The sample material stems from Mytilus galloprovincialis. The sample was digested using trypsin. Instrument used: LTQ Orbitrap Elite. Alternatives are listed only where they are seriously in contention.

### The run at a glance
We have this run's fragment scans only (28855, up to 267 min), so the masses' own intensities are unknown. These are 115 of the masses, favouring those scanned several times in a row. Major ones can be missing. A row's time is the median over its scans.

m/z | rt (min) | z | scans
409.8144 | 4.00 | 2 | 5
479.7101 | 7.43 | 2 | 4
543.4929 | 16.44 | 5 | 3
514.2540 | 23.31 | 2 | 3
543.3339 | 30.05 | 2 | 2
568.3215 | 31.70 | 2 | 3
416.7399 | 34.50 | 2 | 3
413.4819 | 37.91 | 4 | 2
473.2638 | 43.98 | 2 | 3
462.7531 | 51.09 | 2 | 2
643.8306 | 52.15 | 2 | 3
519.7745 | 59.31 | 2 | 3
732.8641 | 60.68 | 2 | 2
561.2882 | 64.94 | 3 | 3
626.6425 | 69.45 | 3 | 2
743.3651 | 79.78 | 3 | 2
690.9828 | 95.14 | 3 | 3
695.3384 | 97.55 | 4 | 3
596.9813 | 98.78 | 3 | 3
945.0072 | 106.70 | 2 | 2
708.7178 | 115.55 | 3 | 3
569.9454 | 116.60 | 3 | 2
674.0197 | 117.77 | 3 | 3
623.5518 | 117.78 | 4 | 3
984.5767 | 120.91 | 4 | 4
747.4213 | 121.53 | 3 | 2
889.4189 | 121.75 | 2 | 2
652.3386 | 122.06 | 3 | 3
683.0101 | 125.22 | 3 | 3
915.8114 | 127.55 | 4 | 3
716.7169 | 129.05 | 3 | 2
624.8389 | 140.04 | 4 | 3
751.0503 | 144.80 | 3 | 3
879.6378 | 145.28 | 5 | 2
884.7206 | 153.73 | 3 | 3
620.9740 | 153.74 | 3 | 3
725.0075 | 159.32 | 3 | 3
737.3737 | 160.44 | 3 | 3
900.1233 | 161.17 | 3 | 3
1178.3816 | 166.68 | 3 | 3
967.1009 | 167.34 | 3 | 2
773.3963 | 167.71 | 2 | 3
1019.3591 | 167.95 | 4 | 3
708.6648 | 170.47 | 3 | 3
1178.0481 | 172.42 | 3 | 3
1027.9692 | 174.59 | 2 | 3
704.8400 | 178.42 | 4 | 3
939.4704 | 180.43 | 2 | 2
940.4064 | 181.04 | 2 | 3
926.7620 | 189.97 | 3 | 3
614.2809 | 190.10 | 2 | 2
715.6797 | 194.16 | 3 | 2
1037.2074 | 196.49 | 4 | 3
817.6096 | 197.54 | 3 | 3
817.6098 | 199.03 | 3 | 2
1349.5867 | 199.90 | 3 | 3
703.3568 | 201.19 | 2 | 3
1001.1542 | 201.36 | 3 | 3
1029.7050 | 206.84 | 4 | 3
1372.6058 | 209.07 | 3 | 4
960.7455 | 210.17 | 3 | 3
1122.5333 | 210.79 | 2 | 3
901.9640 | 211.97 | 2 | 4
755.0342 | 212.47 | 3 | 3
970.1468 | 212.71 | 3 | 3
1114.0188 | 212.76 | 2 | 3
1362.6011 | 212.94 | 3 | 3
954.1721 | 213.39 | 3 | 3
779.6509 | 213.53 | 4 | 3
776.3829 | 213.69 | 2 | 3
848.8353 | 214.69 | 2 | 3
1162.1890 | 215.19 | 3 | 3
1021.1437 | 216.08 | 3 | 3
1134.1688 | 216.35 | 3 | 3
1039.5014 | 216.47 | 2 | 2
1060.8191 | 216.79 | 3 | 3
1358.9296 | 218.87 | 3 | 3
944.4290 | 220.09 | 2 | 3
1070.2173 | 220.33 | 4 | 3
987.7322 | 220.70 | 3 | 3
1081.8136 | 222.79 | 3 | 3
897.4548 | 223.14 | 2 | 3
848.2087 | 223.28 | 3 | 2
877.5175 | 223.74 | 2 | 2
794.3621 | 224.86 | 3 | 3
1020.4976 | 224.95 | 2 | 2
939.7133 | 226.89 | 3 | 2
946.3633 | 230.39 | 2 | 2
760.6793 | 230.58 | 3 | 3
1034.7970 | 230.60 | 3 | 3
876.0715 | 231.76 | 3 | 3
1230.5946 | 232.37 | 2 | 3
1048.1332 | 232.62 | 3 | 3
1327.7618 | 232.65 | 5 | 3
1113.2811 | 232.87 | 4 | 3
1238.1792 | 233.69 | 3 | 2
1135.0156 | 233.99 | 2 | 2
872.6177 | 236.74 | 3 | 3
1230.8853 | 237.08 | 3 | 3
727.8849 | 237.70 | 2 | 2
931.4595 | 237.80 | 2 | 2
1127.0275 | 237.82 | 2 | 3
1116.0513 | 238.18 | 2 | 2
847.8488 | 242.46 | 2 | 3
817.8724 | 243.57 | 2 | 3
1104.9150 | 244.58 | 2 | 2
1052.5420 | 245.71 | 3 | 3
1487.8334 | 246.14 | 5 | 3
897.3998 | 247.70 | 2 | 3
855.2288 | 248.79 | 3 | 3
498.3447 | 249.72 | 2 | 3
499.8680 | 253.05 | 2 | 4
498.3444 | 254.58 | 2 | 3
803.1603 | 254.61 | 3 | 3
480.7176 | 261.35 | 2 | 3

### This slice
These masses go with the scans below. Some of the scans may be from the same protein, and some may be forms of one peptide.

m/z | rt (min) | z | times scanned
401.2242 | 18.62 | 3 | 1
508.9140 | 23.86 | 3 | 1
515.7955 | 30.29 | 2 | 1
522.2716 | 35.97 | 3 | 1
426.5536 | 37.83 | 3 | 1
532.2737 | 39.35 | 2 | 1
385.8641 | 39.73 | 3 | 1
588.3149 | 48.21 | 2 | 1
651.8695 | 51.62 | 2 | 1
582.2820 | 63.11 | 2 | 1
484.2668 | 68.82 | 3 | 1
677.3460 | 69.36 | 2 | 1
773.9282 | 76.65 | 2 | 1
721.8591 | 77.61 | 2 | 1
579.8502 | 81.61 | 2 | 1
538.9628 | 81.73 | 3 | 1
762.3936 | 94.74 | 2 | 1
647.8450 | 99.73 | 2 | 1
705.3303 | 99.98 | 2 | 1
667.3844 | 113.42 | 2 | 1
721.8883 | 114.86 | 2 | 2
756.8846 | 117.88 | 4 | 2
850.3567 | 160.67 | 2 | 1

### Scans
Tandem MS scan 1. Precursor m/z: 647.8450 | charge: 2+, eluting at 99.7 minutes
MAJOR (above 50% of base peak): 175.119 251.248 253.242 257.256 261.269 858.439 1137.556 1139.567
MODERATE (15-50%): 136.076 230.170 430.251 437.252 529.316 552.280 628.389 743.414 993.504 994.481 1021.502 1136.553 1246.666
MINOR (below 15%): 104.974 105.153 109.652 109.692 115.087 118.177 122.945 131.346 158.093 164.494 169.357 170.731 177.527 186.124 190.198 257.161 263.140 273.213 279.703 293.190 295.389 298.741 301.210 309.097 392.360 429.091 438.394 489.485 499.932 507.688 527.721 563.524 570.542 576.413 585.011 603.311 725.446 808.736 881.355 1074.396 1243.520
Assignment: (tmt)-AEVVDDYVR (confidence 0.99)
What each peak is: 136.076: imm Y, 158.093: y1-17, 175.119: y1, 230.170: whole tag, 257.161: y2-17, 273.213: a1, 301.210: b1, 430.251: b2, 437.252: y3, 529.316: b3, 552.280: y4, 628.389: b4, 743.414: b5, 858.439: b6, 994.481: y8, 1021.502: b7

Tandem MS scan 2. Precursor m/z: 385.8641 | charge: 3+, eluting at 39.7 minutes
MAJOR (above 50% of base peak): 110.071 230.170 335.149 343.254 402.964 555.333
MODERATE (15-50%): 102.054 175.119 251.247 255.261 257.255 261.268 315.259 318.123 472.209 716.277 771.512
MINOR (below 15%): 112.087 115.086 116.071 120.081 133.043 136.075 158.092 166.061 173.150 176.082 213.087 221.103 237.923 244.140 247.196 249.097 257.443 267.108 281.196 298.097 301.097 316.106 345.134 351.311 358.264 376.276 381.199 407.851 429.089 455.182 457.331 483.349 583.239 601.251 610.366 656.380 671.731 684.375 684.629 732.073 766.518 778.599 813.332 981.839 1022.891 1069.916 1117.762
Assignment: (tmt)-LPDEHC(cam)R (confidence 0.99)
What each peak is: 102.054: imm E, 110.071: imm H, 112.087: imm R-17, 133.043: imm C(cam), 158.092: y1-17, 175.119: y1, 213.087: PD internal, 230.170: whole tag, 249.097: EH-18 internal, 267.108: EH internal, 298.097: HC(cam) internal, 315.259: a1, 318.123: y2-17, 335.149: y2, 343.254: b1, 455.182: y3-17, 472.209: y3, 555.333: b3, 583.239: y4-18, 601.251: y4, 656.380: a4, 684.375: b4, 716.277: y5, 813.332: y6

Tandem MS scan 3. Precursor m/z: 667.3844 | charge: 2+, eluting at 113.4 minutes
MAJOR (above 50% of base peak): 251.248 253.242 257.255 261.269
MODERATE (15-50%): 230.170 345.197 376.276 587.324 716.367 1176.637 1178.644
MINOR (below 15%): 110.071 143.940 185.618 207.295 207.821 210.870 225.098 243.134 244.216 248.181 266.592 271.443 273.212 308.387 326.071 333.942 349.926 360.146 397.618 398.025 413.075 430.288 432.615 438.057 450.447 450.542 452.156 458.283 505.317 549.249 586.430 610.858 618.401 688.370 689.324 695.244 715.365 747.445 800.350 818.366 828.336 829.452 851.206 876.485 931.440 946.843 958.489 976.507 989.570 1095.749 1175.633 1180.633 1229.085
Assignment: (tmt)-DLEELEK(tmt) (confidence 0.50) or (tmt)-DIEELEK(tmt) (confidence 0.50)
Leucine and isoleucine cannot be told apart here.
What each peak is (first sequence): 230.170: whole tag, 345.197: b1, 376.276: y1, 430.288: a2, 458.283: b2, 505.317: y2, 587.324: b3, 618.401: y3, 688.370: a4, 716.367: b4, 747.445: y4, 829.452: b5, 876.485: y5, 958.489: b6, 989.570: y6

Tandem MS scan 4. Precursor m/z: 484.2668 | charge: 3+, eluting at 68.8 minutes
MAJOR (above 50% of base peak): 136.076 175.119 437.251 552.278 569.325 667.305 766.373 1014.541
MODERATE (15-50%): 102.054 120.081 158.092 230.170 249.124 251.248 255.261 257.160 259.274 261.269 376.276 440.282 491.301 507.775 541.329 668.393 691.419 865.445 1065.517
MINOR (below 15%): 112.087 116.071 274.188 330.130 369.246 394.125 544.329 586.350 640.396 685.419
Relative to scan 1, this peptide measures about 156.10 Da heavier. The peaks in common include that scan's y1, y3 and y4. Shifted by that mass: that scan's b2 to 586.350 (b3 here), b3 to 685.419 (b4 here), b6 to 1014.541 (b7 here).
Assignment: (tmt)-RAEVVDDYVR (confidence 0.99)
What each peak is: 102.054: imm E, 112.087: imm R-17, 136.076: imm Y, 158.092: y1-17, 175.119: y1, 230.170: whole tag, 257.160: y2-17, 274.188: y2, 330.130: VDD internal, 394.125: DDY internal, 437.251: y3, 440.282: b2-17, 507.775: b7^2, 552.278: y4, 569.325: b3-17, 586.350: b3, 667.305: y5, 668.393: b4-17, 685.419: b4, 766.373: y6, 865.445: y7, 1014.541: b7, 1065.517: y9

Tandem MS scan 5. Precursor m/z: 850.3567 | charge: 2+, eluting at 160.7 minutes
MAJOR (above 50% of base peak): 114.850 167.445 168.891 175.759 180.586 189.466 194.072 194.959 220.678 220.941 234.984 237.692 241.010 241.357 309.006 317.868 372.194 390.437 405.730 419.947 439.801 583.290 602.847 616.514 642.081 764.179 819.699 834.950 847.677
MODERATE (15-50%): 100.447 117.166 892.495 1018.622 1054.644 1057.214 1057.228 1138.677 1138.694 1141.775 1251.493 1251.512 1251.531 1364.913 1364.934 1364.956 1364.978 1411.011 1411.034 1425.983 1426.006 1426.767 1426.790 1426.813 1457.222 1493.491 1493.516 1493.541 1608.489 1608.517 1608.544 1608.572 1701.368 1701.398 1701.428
Assignment: no confident match

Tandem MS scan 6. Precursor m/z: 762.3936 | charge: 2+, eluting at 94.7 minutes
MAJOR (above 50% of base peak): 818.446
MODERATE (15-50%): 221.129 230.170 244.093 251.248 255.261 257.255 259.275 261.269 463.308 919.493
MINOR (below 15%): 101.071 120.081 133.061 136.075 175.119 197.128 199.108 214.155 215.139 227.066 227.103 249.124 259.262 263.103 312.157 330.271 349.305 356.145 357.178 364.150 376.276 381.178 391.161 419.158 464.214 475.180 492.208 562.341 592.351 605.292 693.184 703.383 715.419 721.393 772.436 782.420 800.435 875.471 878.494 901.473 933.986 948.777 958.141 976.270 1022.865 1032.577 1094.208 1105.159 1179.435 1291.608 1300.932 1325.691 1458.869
Assignment: TFDQLTPEESK(tmt) (confidence 0.99)
What each peak is: 101.071: imm Q, 120.081: imm F, 197.128: LT-18 internal, 199.108: TP internal, 215.139: LT internal, 221.129: a2, 227.103: PE internal, 230.170: whole tag, 244.093: DQ internal, 249.124: b2, 263.103: FD internal, 356.145: PEE internal, 357.178: DQL internal, 364.150: b3, 376.276: y1, 391.161: FDQ internal, 463.308: y2, 464.214: a4, 475.180: b4-17, 492.208: b4, 592.351: y3, 605.292: b5, 703.383: y4-18, 721.393: y4, 800.435: y5-18, 818.446: y5, 919.493: y6, 1032.577: y7

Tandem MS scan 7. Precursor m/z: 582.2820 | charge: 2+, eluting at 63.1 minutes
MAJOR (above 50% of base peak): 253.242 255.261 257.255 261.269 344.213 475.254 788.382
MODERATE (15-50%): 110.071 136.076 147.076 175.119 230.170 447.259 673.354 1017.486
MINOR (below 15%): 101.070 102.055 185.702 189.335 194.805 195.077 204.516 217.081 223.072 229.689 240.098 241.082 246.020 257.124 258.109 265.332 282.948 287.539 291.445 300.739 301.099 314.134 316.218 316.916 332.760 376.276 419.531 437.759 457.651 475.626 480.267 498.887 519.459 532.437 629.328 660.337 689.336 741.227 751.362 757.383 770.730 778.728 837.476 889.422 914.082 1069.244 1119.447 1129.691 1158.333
Assignment: (tmt)-NMPTDTQQ (confidence 0.95)
What each peak is: 101.070: imm Q, 147.076: y1, 230.170: whole tag, 257.124: y2-18, 258.109: y2-17, 314.134: PTD internal, 316.218: a1, 344.213: b1, 447.259: a2, 475.254: b2, 673.354: b4, 788.382: b5, 889.422: b6, 1017.486: b7

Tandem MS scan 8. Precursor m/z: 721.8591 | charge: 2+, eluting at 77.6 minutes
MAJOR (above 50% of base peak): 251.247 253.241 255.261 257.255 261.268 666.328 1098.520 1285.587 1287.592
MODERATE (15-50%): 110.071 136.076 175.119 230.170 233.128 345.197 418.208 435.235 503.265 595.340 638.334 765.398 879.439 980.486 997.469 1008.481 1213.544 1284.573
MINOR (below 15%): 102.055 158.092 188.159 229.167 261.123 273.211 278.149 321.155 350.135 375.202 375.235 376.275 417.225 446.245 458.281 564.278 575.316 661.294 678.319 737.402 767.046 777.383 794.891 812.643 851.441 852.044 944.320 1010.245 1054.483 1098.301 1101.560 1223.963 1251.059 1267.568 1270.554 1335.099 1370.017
Assignment: (tmt)-DTGYVNEPYR (confidence 0.99)
What each peak is: 102.055: imm E, 136.076: imm Y, 158.092: y1-17, 175.119: y1, 230.170: whole tag, 321.155: y2-17, 345.197: b1, 417.225: y3-18, 418.208: y3-17, 435.235: y3, 446.245: b2, 503.265: b3, 564.278: y4, 638.334: a4, 661.294: y5-17, 666.328: b4, 678.319: y5, 737.402: a5, 765.398: b5, 777.383: y6, 851.441: a6, 879.439: b6, 980.486: a7, 997.469: y8, 1008.481: b7, 1098.520: y9

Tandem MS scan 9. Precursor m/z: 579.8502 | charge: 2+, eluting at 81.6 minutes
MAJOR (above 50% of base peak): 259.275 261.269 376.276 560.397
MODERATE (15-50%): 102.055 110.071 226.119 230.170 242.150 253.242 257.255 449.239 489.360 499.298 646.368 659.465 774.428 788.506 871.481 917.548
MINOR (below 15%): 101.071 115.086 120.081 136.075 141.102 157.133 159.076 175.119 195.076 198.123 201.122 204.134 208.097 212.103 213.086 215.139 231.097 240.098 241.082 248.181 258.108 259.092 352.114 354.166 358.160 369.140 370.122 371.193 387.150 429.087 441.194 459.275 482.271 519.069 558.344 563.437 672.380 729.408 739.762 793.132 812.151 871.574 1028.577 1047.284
Assignment: LQEEVALK(tmt) (confidence 0.99)
What each peak is: 101.071: imm Q, 102.055: imm E, 230.170: whole tag, 242.150: b2, 354.166: b3-17, 358.160: EEV internal, 369.140: QEE-18 internal, 371.193: b3, 376.276: y1, 387.150: QEE internal, 459.275: y6^2, 489.360: y2, 560.397: y3, 659.465: y4, 788.506: y5, 917.548: y6, 1028.577: y7-17

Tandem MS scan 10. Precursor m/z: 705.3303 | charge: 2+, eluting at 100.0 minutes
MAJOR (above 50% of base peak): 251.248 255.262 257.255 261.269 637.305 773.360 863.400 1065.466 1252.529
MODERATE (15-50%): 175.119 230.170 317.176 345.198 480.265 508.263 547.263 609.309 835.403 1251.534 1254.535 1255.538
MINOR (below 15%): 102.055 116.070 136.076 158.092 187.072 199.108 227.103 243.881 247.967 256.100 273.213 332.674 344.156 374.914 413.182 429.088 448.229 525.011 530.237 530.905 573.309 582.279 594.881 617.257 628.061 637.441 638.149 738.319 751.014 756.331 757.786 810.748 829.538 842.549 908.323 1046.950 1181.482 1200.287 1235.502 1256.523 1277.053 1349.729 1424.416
Assignment: (tmt)-DYEPEWGER (confidence 0.95)
What each peak is: 102.055: imm E, 136.076: imm Y, 158.092: y1-17, 175.119: y1, 230.170: whole tag, 344.156: y3-17, 345.198: b1, 413.182: PEW internal, 480.265: a2, 508.263: b2, 530.237: y4-17, 547.263: y4, 609.309: a3, 637.305: b3, 756.331: y6-17, 773.360: y6, 835.403: a5, 863.400: b5, 1065.466: y8

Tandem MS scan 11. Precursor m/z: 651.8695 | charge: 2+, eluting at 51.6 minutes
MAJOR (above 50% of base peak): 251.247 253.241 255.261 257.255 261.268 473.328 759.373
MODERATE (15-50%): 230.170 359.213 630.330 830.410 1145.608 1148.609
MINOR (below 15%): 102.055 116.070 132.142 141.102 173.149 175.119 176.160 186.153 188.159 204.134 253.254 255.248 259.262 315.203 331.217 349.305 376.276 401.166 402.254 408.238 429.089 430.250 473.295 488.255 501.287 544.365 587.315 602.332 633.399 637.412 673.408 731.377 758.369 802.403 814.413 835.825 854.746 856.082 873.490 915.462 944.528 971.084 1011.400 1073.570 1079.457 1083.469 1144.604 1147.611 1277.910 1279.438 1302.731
Assignment: (tmt)-EAAEEAPK(tmt) (confidence 0.99)
What each peak is: 102.055: imm E, 230.170: whole tag, 331.217: a1, 359.213: b1, 376.276: y1, 401.166: AAEE internal, 402.254: a2, 430.250: b2, 473.295: a3, 473.328: y2, 501.287: b3, 544.365: y3, 602.332: a4, 630.330: b4, 673.408: y4, 731.377: a5, 759.373: b5, 830.410: b6, 873.490: y6, 944.528: y7, 1302.731: parent

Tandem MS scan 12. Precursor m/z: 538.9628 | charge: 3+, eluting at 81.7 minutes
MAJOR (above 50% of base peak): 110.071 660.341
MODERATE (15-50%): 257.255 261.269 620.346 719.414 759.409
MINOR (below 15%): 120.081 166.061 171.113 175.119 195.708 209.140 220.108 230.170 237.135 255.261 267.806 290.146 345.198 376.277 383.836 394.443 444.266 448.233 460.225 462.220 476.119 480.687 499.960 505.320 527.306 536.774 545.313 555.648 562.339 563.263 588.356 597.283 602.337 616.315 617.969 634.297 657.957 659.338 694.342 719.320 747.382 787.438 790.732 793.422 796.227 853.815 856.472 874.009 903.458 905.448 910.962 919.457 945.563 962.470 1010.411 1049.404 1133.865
Assignment: (tmt)-DVTDVHVDEK(tmt) (confidence 0.99)
What each peak is: 110.071: imm H, 209.140: VH-28 internal, 230.170: whole tag, 237.135: VH internal, 345.198: b1, 376.277: y1, 444.266: b2, 505.320: y2, 527.306: b3-18, 545.313: b3, 602.337: y3-18, 620.346: y3, 660.341: b4, 719.414: y4, 759.409: b5, 856.472: y5

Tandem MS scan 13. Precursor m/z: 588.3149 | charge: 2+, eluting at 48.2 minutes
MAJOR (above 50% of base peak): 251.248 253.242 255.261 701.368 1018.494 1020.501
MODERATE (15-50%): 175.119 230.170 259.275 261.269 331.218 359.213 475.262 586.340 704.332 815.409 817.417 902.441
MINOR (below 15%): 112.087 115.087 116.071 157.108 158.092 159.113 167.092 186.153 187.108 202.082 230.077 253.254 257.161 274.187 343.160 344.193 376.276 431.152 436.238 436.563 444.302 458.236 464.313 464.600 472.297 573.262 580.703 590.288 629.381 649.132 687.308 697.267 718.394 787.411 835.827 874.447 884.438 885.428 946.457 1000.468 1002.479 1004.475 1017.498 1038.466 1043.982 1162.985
Assignment: (tmt)-EINDNSVR (confidence 0.99)
What each peak is: 112.087: imm R-17, 157.108: y1-18, 158.092: y1-17, 175.119: y1, 230.170: whole tag, 257.161: y2-17, 274.187: y2, 331.218: a1, 343.160: IND internal, 344.193: y3-17, 359.213: b1, 431.152: NDNS internal, 444.302: a2, 458.236: y4-17, 472.297: b2, 475.262: y4, 573.262: y5-17, 586.340: b3, 590.288: y5, 687.308: y6-17, 701.368: b4, 704.332: y6, 787.411: a5, 815.409: b5, 817.417: y7, 874.447: a6, 884.438: b6-18, 902.441: b6

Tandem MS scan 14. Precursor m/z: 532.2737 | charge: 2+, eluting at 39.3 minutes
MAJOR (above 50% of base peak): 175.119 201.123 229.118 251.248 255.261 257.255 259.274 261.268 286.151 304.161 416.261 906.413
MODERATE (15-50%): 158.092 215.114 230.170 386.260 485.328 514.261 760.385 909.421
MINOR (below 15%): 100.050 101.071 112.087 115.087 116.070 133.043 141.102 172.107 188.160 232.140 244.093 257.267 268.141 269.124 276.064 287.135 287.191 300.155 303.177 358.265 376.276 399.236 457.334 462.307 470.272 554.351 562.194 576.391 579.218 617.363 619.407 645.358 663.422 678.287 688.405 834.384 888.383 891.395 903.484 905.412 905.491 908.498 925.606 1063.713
Assignment: (tmt)-GVVC(cam)DER (confidence 0.99)
What each peak is: 112.087: imm R-17, 133.043: imm C(cam), 158.092: y1-17, 175.119: y1, 230.170: whole tag, 286.151: y2-18, 287.135: y2-17, 287.191: b1, 304.161: y2, 358.265: a2, 386.260: b2, 457.334: a3, 485.328: b3, 562.194: y4-17, 579.218: y4, 617.363: a4, 645.358: b4, 678.287: y5, 760.385: b5

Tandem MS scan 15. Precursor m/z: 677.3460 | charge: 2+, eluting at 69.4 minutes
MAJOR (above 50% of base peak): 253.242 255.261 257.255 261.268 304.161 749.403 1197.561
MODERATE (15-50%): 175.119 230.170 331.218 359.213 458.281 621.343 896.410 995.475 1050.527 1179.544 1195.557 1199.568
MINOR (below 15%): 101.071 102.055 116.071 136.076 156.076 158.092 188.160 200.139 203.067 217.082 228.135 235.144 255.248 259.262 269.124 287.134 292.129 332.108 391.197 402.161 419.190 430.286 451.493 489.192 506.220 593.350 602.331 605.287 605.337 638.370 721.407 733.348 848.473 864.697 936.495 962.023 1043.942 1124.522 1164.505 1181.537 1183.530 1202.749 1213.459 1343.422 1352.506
Assignment: (tmt)-EVYQVSDER (confidence 0.99)
What each peak is: 101.071: imm Q, 102.055: imm E, 136.076: imm Y, 158.092: y1-17, 175.119: y1, 200.139: QV-28 internal, 203.067: SD internal, 228.135: QV internal, 230.170: whole tag, 287.134: y2-17, 292.129: YQ internal, 304.161: y2, 331.218: a1, 332.108: SDE internal, 359.213: b1, 391.197: VYQ internal, 402.161: y3-17, 419.190: y3, 430.286: a2, 458.281: b2, 489.192: y4-17, 506.220: y4, 593.350: a3, 605.287: y5, 621.343: b3, 721.407: a4, 733.348: y6, 749.403: b4, 848.473: b5, 896.410: y7, 995.475: y8, 1050.527: b7

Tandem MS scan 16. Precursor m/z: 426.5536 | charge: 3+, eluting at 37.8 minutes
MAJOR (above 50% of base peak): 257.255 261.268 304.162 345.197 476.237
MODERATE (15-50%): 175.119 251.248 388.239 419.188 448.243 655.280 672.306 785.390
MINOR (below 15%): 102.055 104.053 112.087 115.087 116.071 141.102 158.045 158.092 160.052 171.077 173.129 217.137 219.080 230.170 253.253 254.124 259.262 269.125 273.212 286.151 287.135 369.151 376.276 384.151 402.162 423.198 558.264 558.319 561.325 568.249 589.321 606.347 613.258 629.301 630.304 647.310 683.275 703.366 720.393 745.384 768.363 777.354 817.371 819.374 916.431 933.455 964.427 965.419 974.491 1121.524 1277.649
Assignment: (tmt)-DMINRDER (confidence 0.99)
What each peak is: 102.055: imm E, 104.053: imm M, 112.087: imm R-17, 158.092: y1-17, 175.119: y1, 230.170: whole tag, 286.151: y2-18, 287.135: y2-17, 304.162: y2, 345.197: b1, 402.162: y3-17, 419.188: y3, 448.243: a2, 476.237: b2, 558.264: y4-17, 561.325: a3, 589.321: b3, 672.306: y5-17, 703.366: b4, 785.390: y6-17, 916.431: y7-17, 933.455: y7, 974.491: b6, 1277.649: parent

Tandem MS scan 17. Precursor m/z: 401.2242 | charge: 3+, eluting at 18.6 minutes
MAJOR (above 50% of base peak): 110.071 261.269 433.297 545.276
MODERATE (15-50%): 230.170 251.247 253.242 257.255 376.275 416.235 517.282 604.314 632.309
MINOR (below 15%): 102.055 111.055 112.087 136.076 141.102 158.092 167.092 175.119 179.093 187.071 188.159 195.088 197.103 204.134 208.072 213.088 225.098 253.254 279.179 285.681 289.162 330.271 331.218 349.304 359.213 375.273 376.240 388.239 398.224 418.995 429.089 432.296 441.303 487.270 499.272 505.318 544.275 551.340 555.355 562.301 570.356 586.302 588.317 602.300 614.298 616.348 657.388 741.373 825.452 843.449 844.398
Assignment: (tmt)-EGESHGK(tmt) (confidence 0.99)
What each peak is: 102.055: imm E, 110.071: imm H, 167.092: HG-28 internal, 187.071: GE internal, 195.088: HG internal, 197.103: SH-28 internal, 225.098: SH internal, 230.170: whole tag, 285.681: y3^2, 331.218: a1, 359.213: b1, 376.275: y1, 388.239: a2, 398.224: b2-18, 416.235: b2, 433.297: y2, 517.282: a3, 545.276: b3, 570.356: y3, 604.314: a4, 614.298: b4-18, 632.309: b4, 657.388: y4, 843.449: y6

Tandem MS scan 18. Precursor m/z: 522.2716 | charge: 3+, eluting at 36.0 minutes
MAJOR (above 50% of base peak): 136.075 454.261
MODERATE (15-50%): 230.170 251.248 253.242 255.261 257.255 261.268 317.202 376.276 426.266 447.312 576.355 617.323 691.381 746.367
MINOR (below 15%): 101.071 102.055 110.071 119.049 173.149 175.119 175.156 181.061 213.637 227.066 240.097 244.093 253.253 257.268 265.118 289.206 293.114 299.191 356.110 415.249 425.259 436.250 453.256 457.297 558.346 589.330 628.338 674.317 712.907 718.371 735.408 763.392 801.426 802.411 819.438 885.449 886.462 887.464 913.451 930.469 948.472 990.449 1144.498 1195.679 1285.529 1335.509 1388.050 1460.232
Assignment: (tmt)-SHYEQDEAK(tmt) (confidence 0.99)
What each peak is: 101.071: imm Q, 102.055: imm E, 110.071: imm H, 136.075: imm Y, 230.170: whole tag, 244.093: QD internal, 265.118: YE-28 internal, 289.206: a1, 293.114: YE internal, 317.202: b1, 376.276: y1, 426.266: a2, 436.250: b2-18, 447.312: y2, 454.261: b2, 558.346: y3-18, 576.355: y3, 589.330: a3, 617.323: b3, 691.381: y4, 718.371: a4, 746.367: b4, 801.426: y5-18, 802.411: y5-17, 819.438: y5, 930.469: y6-18

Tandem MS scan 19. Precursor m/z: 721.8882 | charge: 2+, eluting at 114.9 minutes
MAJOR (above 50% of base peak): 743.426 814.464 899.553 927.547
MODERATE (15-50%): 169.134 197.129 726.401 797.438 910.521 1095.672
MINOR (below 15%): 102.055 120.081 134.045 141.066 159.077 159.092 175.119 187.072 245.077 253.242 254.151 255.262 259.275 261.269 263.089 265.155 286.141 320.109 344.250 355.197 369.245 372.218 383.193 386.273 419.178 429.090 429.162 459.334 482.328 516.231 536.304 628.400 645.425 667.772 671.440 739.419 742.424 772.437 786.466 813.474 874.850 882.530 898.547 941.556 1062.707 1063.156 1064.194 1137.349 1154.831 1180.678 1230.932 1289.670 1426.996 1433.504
Assignment: (tmt)-RLEDAIPVGED (confidence 0.99)
What each peak is: 102.055: imm E, 134.045: y1, 159.077: DA-28 internal, 169.134: PV-28 internal, 187.072: DA internal, 197.129: PV internal, 245.077: y2-18, 254.151: PVG internal, 263.089: y2, 286.141: VGE internal, 320.109: y3, 383.193: PVGE internal, 386.273: b1, 419.178: y4, 482.328: b2-17, 516.231: y5, 628.400: b3, 726.401: b4-17, 743.426: b4, 786.466: a5, 797.438: b5-17, 814.464: b5, 899.553: a6, 910.521: b6-17, 927.547: b6

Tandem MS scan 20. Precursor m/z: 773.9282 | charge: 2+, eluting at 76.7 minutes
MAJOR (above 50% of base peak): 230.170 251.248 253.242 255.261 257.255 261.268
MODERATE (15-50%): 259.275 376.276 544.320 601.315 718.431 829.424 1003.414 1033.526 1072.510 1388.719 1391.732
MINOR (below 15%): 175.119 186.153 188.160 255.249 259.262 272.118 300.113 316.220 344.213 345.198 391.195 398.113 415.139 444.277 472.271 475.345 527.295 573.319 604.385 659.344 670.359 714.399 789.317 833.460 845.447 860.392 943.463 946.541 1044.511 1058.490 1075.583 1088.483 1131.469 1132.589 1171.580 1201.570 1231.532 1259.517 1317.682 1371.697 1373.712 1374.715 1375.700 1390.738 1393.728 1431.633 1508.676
Assignment: (tmt)-NQELDNEVK(tmt) (confidence 0.99)
What each peak is: 230.170: whole tag, 316.220: a1, 344.213: b1, 376.276: y1, 444.277: a2, 472.271: b2, 475.345: y2, 573.319: a3, 601.315: b3, 604.385: y3, 714.399: b4, 718.431: y4, 829.424: b5, 833.460: y5, 943.463: b6, 946.541: y6, 1044.511: a7, 1072.510: b7, 1075.583: y7, 1171.580: b8

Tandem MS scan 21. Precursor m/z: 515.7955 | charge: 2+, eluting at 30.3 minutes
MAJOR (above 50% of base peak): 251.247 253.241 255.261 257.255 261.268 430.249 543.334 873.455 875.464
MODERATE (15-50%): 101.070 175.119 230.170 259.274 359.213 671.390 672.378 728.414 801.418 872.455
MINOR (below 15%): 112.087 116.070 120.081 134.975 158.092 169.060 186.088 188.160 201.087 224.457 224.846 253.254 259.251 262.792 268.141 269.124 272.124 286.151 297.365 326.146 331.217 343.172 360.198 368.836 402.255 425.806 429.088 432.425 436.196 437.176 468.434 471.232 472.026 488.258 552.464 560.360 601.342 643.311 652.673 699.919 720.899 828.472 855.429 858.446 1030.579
Assignment: (tmt)-EAIQGQR (confidence 0.99)
What each peak is: 101.070: imm Q, 112.087: imm R-17, 158.092: y1-17, 175.119: y1, 230.170: whole tag, 286.151: y2-17, 331.217: a1, 343.172: y3-17, 359.213: b1, 360.198: y3, 402.255: a2, 430.249: b2, 471.232: y4-17, 488.258: y4, 543.334: b3, 601.342: y5, 671.390: b4, 672.378: y6, 728.414: b5, 1030.579: parent

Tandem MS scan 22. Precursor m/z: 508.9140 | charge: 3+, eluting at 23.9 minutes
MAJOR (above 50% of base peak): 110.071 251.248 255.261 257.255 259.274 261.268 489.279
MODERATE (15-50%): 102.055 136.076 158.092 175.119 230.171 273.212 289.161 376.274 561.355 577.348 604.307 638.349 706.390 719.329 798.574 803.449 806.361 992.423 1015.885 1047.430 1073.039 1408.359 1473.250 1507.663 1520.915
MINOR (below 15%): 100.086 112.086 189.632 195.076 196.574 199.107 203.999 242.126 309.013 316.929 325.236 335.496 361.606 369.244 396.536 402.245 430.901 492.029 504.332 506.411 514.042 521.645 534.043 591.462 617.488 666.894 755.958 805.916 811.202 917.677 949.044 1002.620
Assignment: (tmt)-RM(ox)GESDDSLNR (confidence 0.99)
What each peak is: 102.055: imm E, 112.086: imm R-17, 158.092: y1-17, 175.119: y1, 230.171: whole tag, 289.161: y2, 402.245: y3, 489.279: y4, 604.307: y5, 719.329: y6, 806.361: y7, 992.423: y9

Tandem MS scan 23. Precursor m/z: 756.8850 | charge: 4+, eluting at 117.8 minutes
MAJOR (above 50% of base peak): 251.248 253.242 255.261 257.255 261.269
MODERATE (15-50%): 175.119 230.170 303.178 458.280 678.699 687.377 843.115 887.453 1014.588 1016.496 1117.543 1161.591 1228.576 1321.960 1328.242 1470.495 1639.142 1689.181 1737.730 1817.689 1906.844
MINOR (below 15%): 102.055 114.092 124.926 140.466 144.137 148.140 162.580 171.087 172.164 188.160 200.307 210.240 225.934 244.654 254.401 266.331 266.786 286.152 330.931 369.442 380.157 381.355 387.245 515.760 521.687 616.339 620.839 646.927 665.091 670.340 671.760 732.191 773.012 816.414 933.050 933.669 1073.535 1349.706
Assignment: (tmt)-LDK(tmt)EEYQEEERTEAEAIAEQR (confidence 0.90)
What each peak is: 102.055: imm E, 175.119: y1, 230.170: whole tag, 286.152: y2-17, 303.178: y2, 458.280: b2, 616.339: y5, 670.340: b12^3, 687.377: y6, 816.414: y7, 887.453: y8, 1016.496: y9, 1117.543: y10

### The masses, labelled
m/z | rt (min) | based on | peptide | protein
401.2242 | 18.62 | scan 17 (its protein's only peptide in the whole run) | (tmt)-EGESHGK(tmt) | Protocadherin Fat 4 (A0A8B6E396) (rests on one peptide)
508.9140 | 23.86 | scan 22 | (tmt)-RM(ox)GESDDSLNR | 40S ribosomal protein S21 (A0A8B6CK63)
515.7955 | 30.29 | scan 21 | (tmt)-EAIQGQR | VWFA domain-containing protein (A0A8B6FVB6)
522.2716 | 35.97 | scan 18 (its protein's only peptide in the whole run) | (tmt)-SHYEQDEAK(tmt) | Prostaglandin-H2 D-isomerase / glutathione transferase (A0A8B6DV09) (rests on one peptide)
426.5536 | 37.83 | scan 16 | (tmt)-DMINRDER | Reticulocalbin-3 (A0A8B6GTM1)
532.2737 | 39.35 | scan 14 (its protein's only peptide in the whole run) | (tmt)-GVVC(cam)DER | KYNU (rests on one peptide)
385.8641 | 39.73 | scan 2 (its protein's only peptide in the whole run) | (tmt)-LPDEHC(cam)R | TEPP protein (A0A8B6EWV8) (rests on one peptide)
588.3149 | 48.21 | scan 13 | (tmt)-EINDNSVR | Uncharacterized protein (A0A3L5TT80)
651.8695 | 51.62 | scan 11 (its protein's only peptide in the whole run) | (tmt)-EAAEEAPK(tmt) | Poly [ADP-ribose] polymerase (A0A8B6CNC1) (rests on one peptide)
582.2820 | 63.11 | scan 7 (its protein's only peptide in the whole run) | (tmt)-NMPTDTQQ | Large ribosomal subunit protein eL30 (A0A8B6BUM1) (rests on one peptide)
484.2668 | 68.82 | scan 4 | (tmt)-RAEVVDDYVR | Sperm-associated antigen 16 protein (A0A8B6CBF6)
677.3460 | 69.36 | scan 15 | (tmt)-EVYQVSDER | Large ribosomal subunit protein eL6 (A0A8B6EI40)
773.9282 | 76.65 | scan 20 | (tmt)-NQELDNEVK(tmt) | Sperm-associated antigen 16 protein (A0A8B6CBF6)
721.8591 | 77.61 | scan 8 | (tmt)-DTGYVNEPYR | Uncharacterized protein (A0A3L5TT80)
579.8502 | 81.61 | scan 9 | LQEEVALK(tmt) | Serine/threonine-protein phosphatase (A0A8B6EP96)
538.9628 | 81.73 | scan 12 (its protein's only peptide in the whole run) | (tmt)-DVTDVHVDEK(tmt) | Uncharacterized protein (A0A8B6EWP1) (rests on one peptide)
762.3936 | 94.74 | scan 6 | TFDQLTPEESK(tmt) | Reticulocalbin-3 (A0A8B6GTM1)
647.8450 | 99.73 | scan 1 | (tmt)-AEVVDDYVR | Sperm-associated antigen 16 protein (A0A8B6CBF6)
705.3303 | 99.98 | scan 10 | (tmt)-DYEPEWGER | Uncharacterized protein (A0A8B6GYD3)
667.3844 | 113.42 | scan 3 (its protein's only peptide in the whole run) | (tmt)-DLEELEK(tmt) (I or L uncertain) | OTU domain-containing protein (A0A8B6EVV0) (rests on one peptide)
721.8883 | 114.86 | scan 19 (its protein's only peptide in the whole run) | (tmt)-RLEDAIPVGED | Trafficking protein particle complex subunit (A0A8B6CEK4) (rests on one peptide)
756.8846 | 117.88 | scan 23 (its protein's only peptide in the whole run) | (tmt)-LDK(tmt)EEYQEEERTEAEAIAEQR | Leucine-rich repeat-containing protein 23 (A0A8B6G4D5) (rests on one peptide)
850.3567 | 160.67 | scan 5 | not assigned | -

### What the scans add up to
- Scans 1, 4 and 20: 3 peptides of Sperm-associated antigen 16 protein (MGAL_10B035257, A0A8B6CBF6). These scans cover residues 79-88 and 131-139 of its 616 residues.
- Scans 6 and 16: 2 peptides of Reticulocalbin-3 (MGAL_10B092212B, A0A8B6GTM1). These scans cover residues 66-76 and 157-164 of its 320 residues.
- Scans 8 and 13: 2 peptides of Uncharacterized protein (AM593_08280, A0A3L5TT80). These scans cover residues 144-153 and 297-304 of its 369 residues.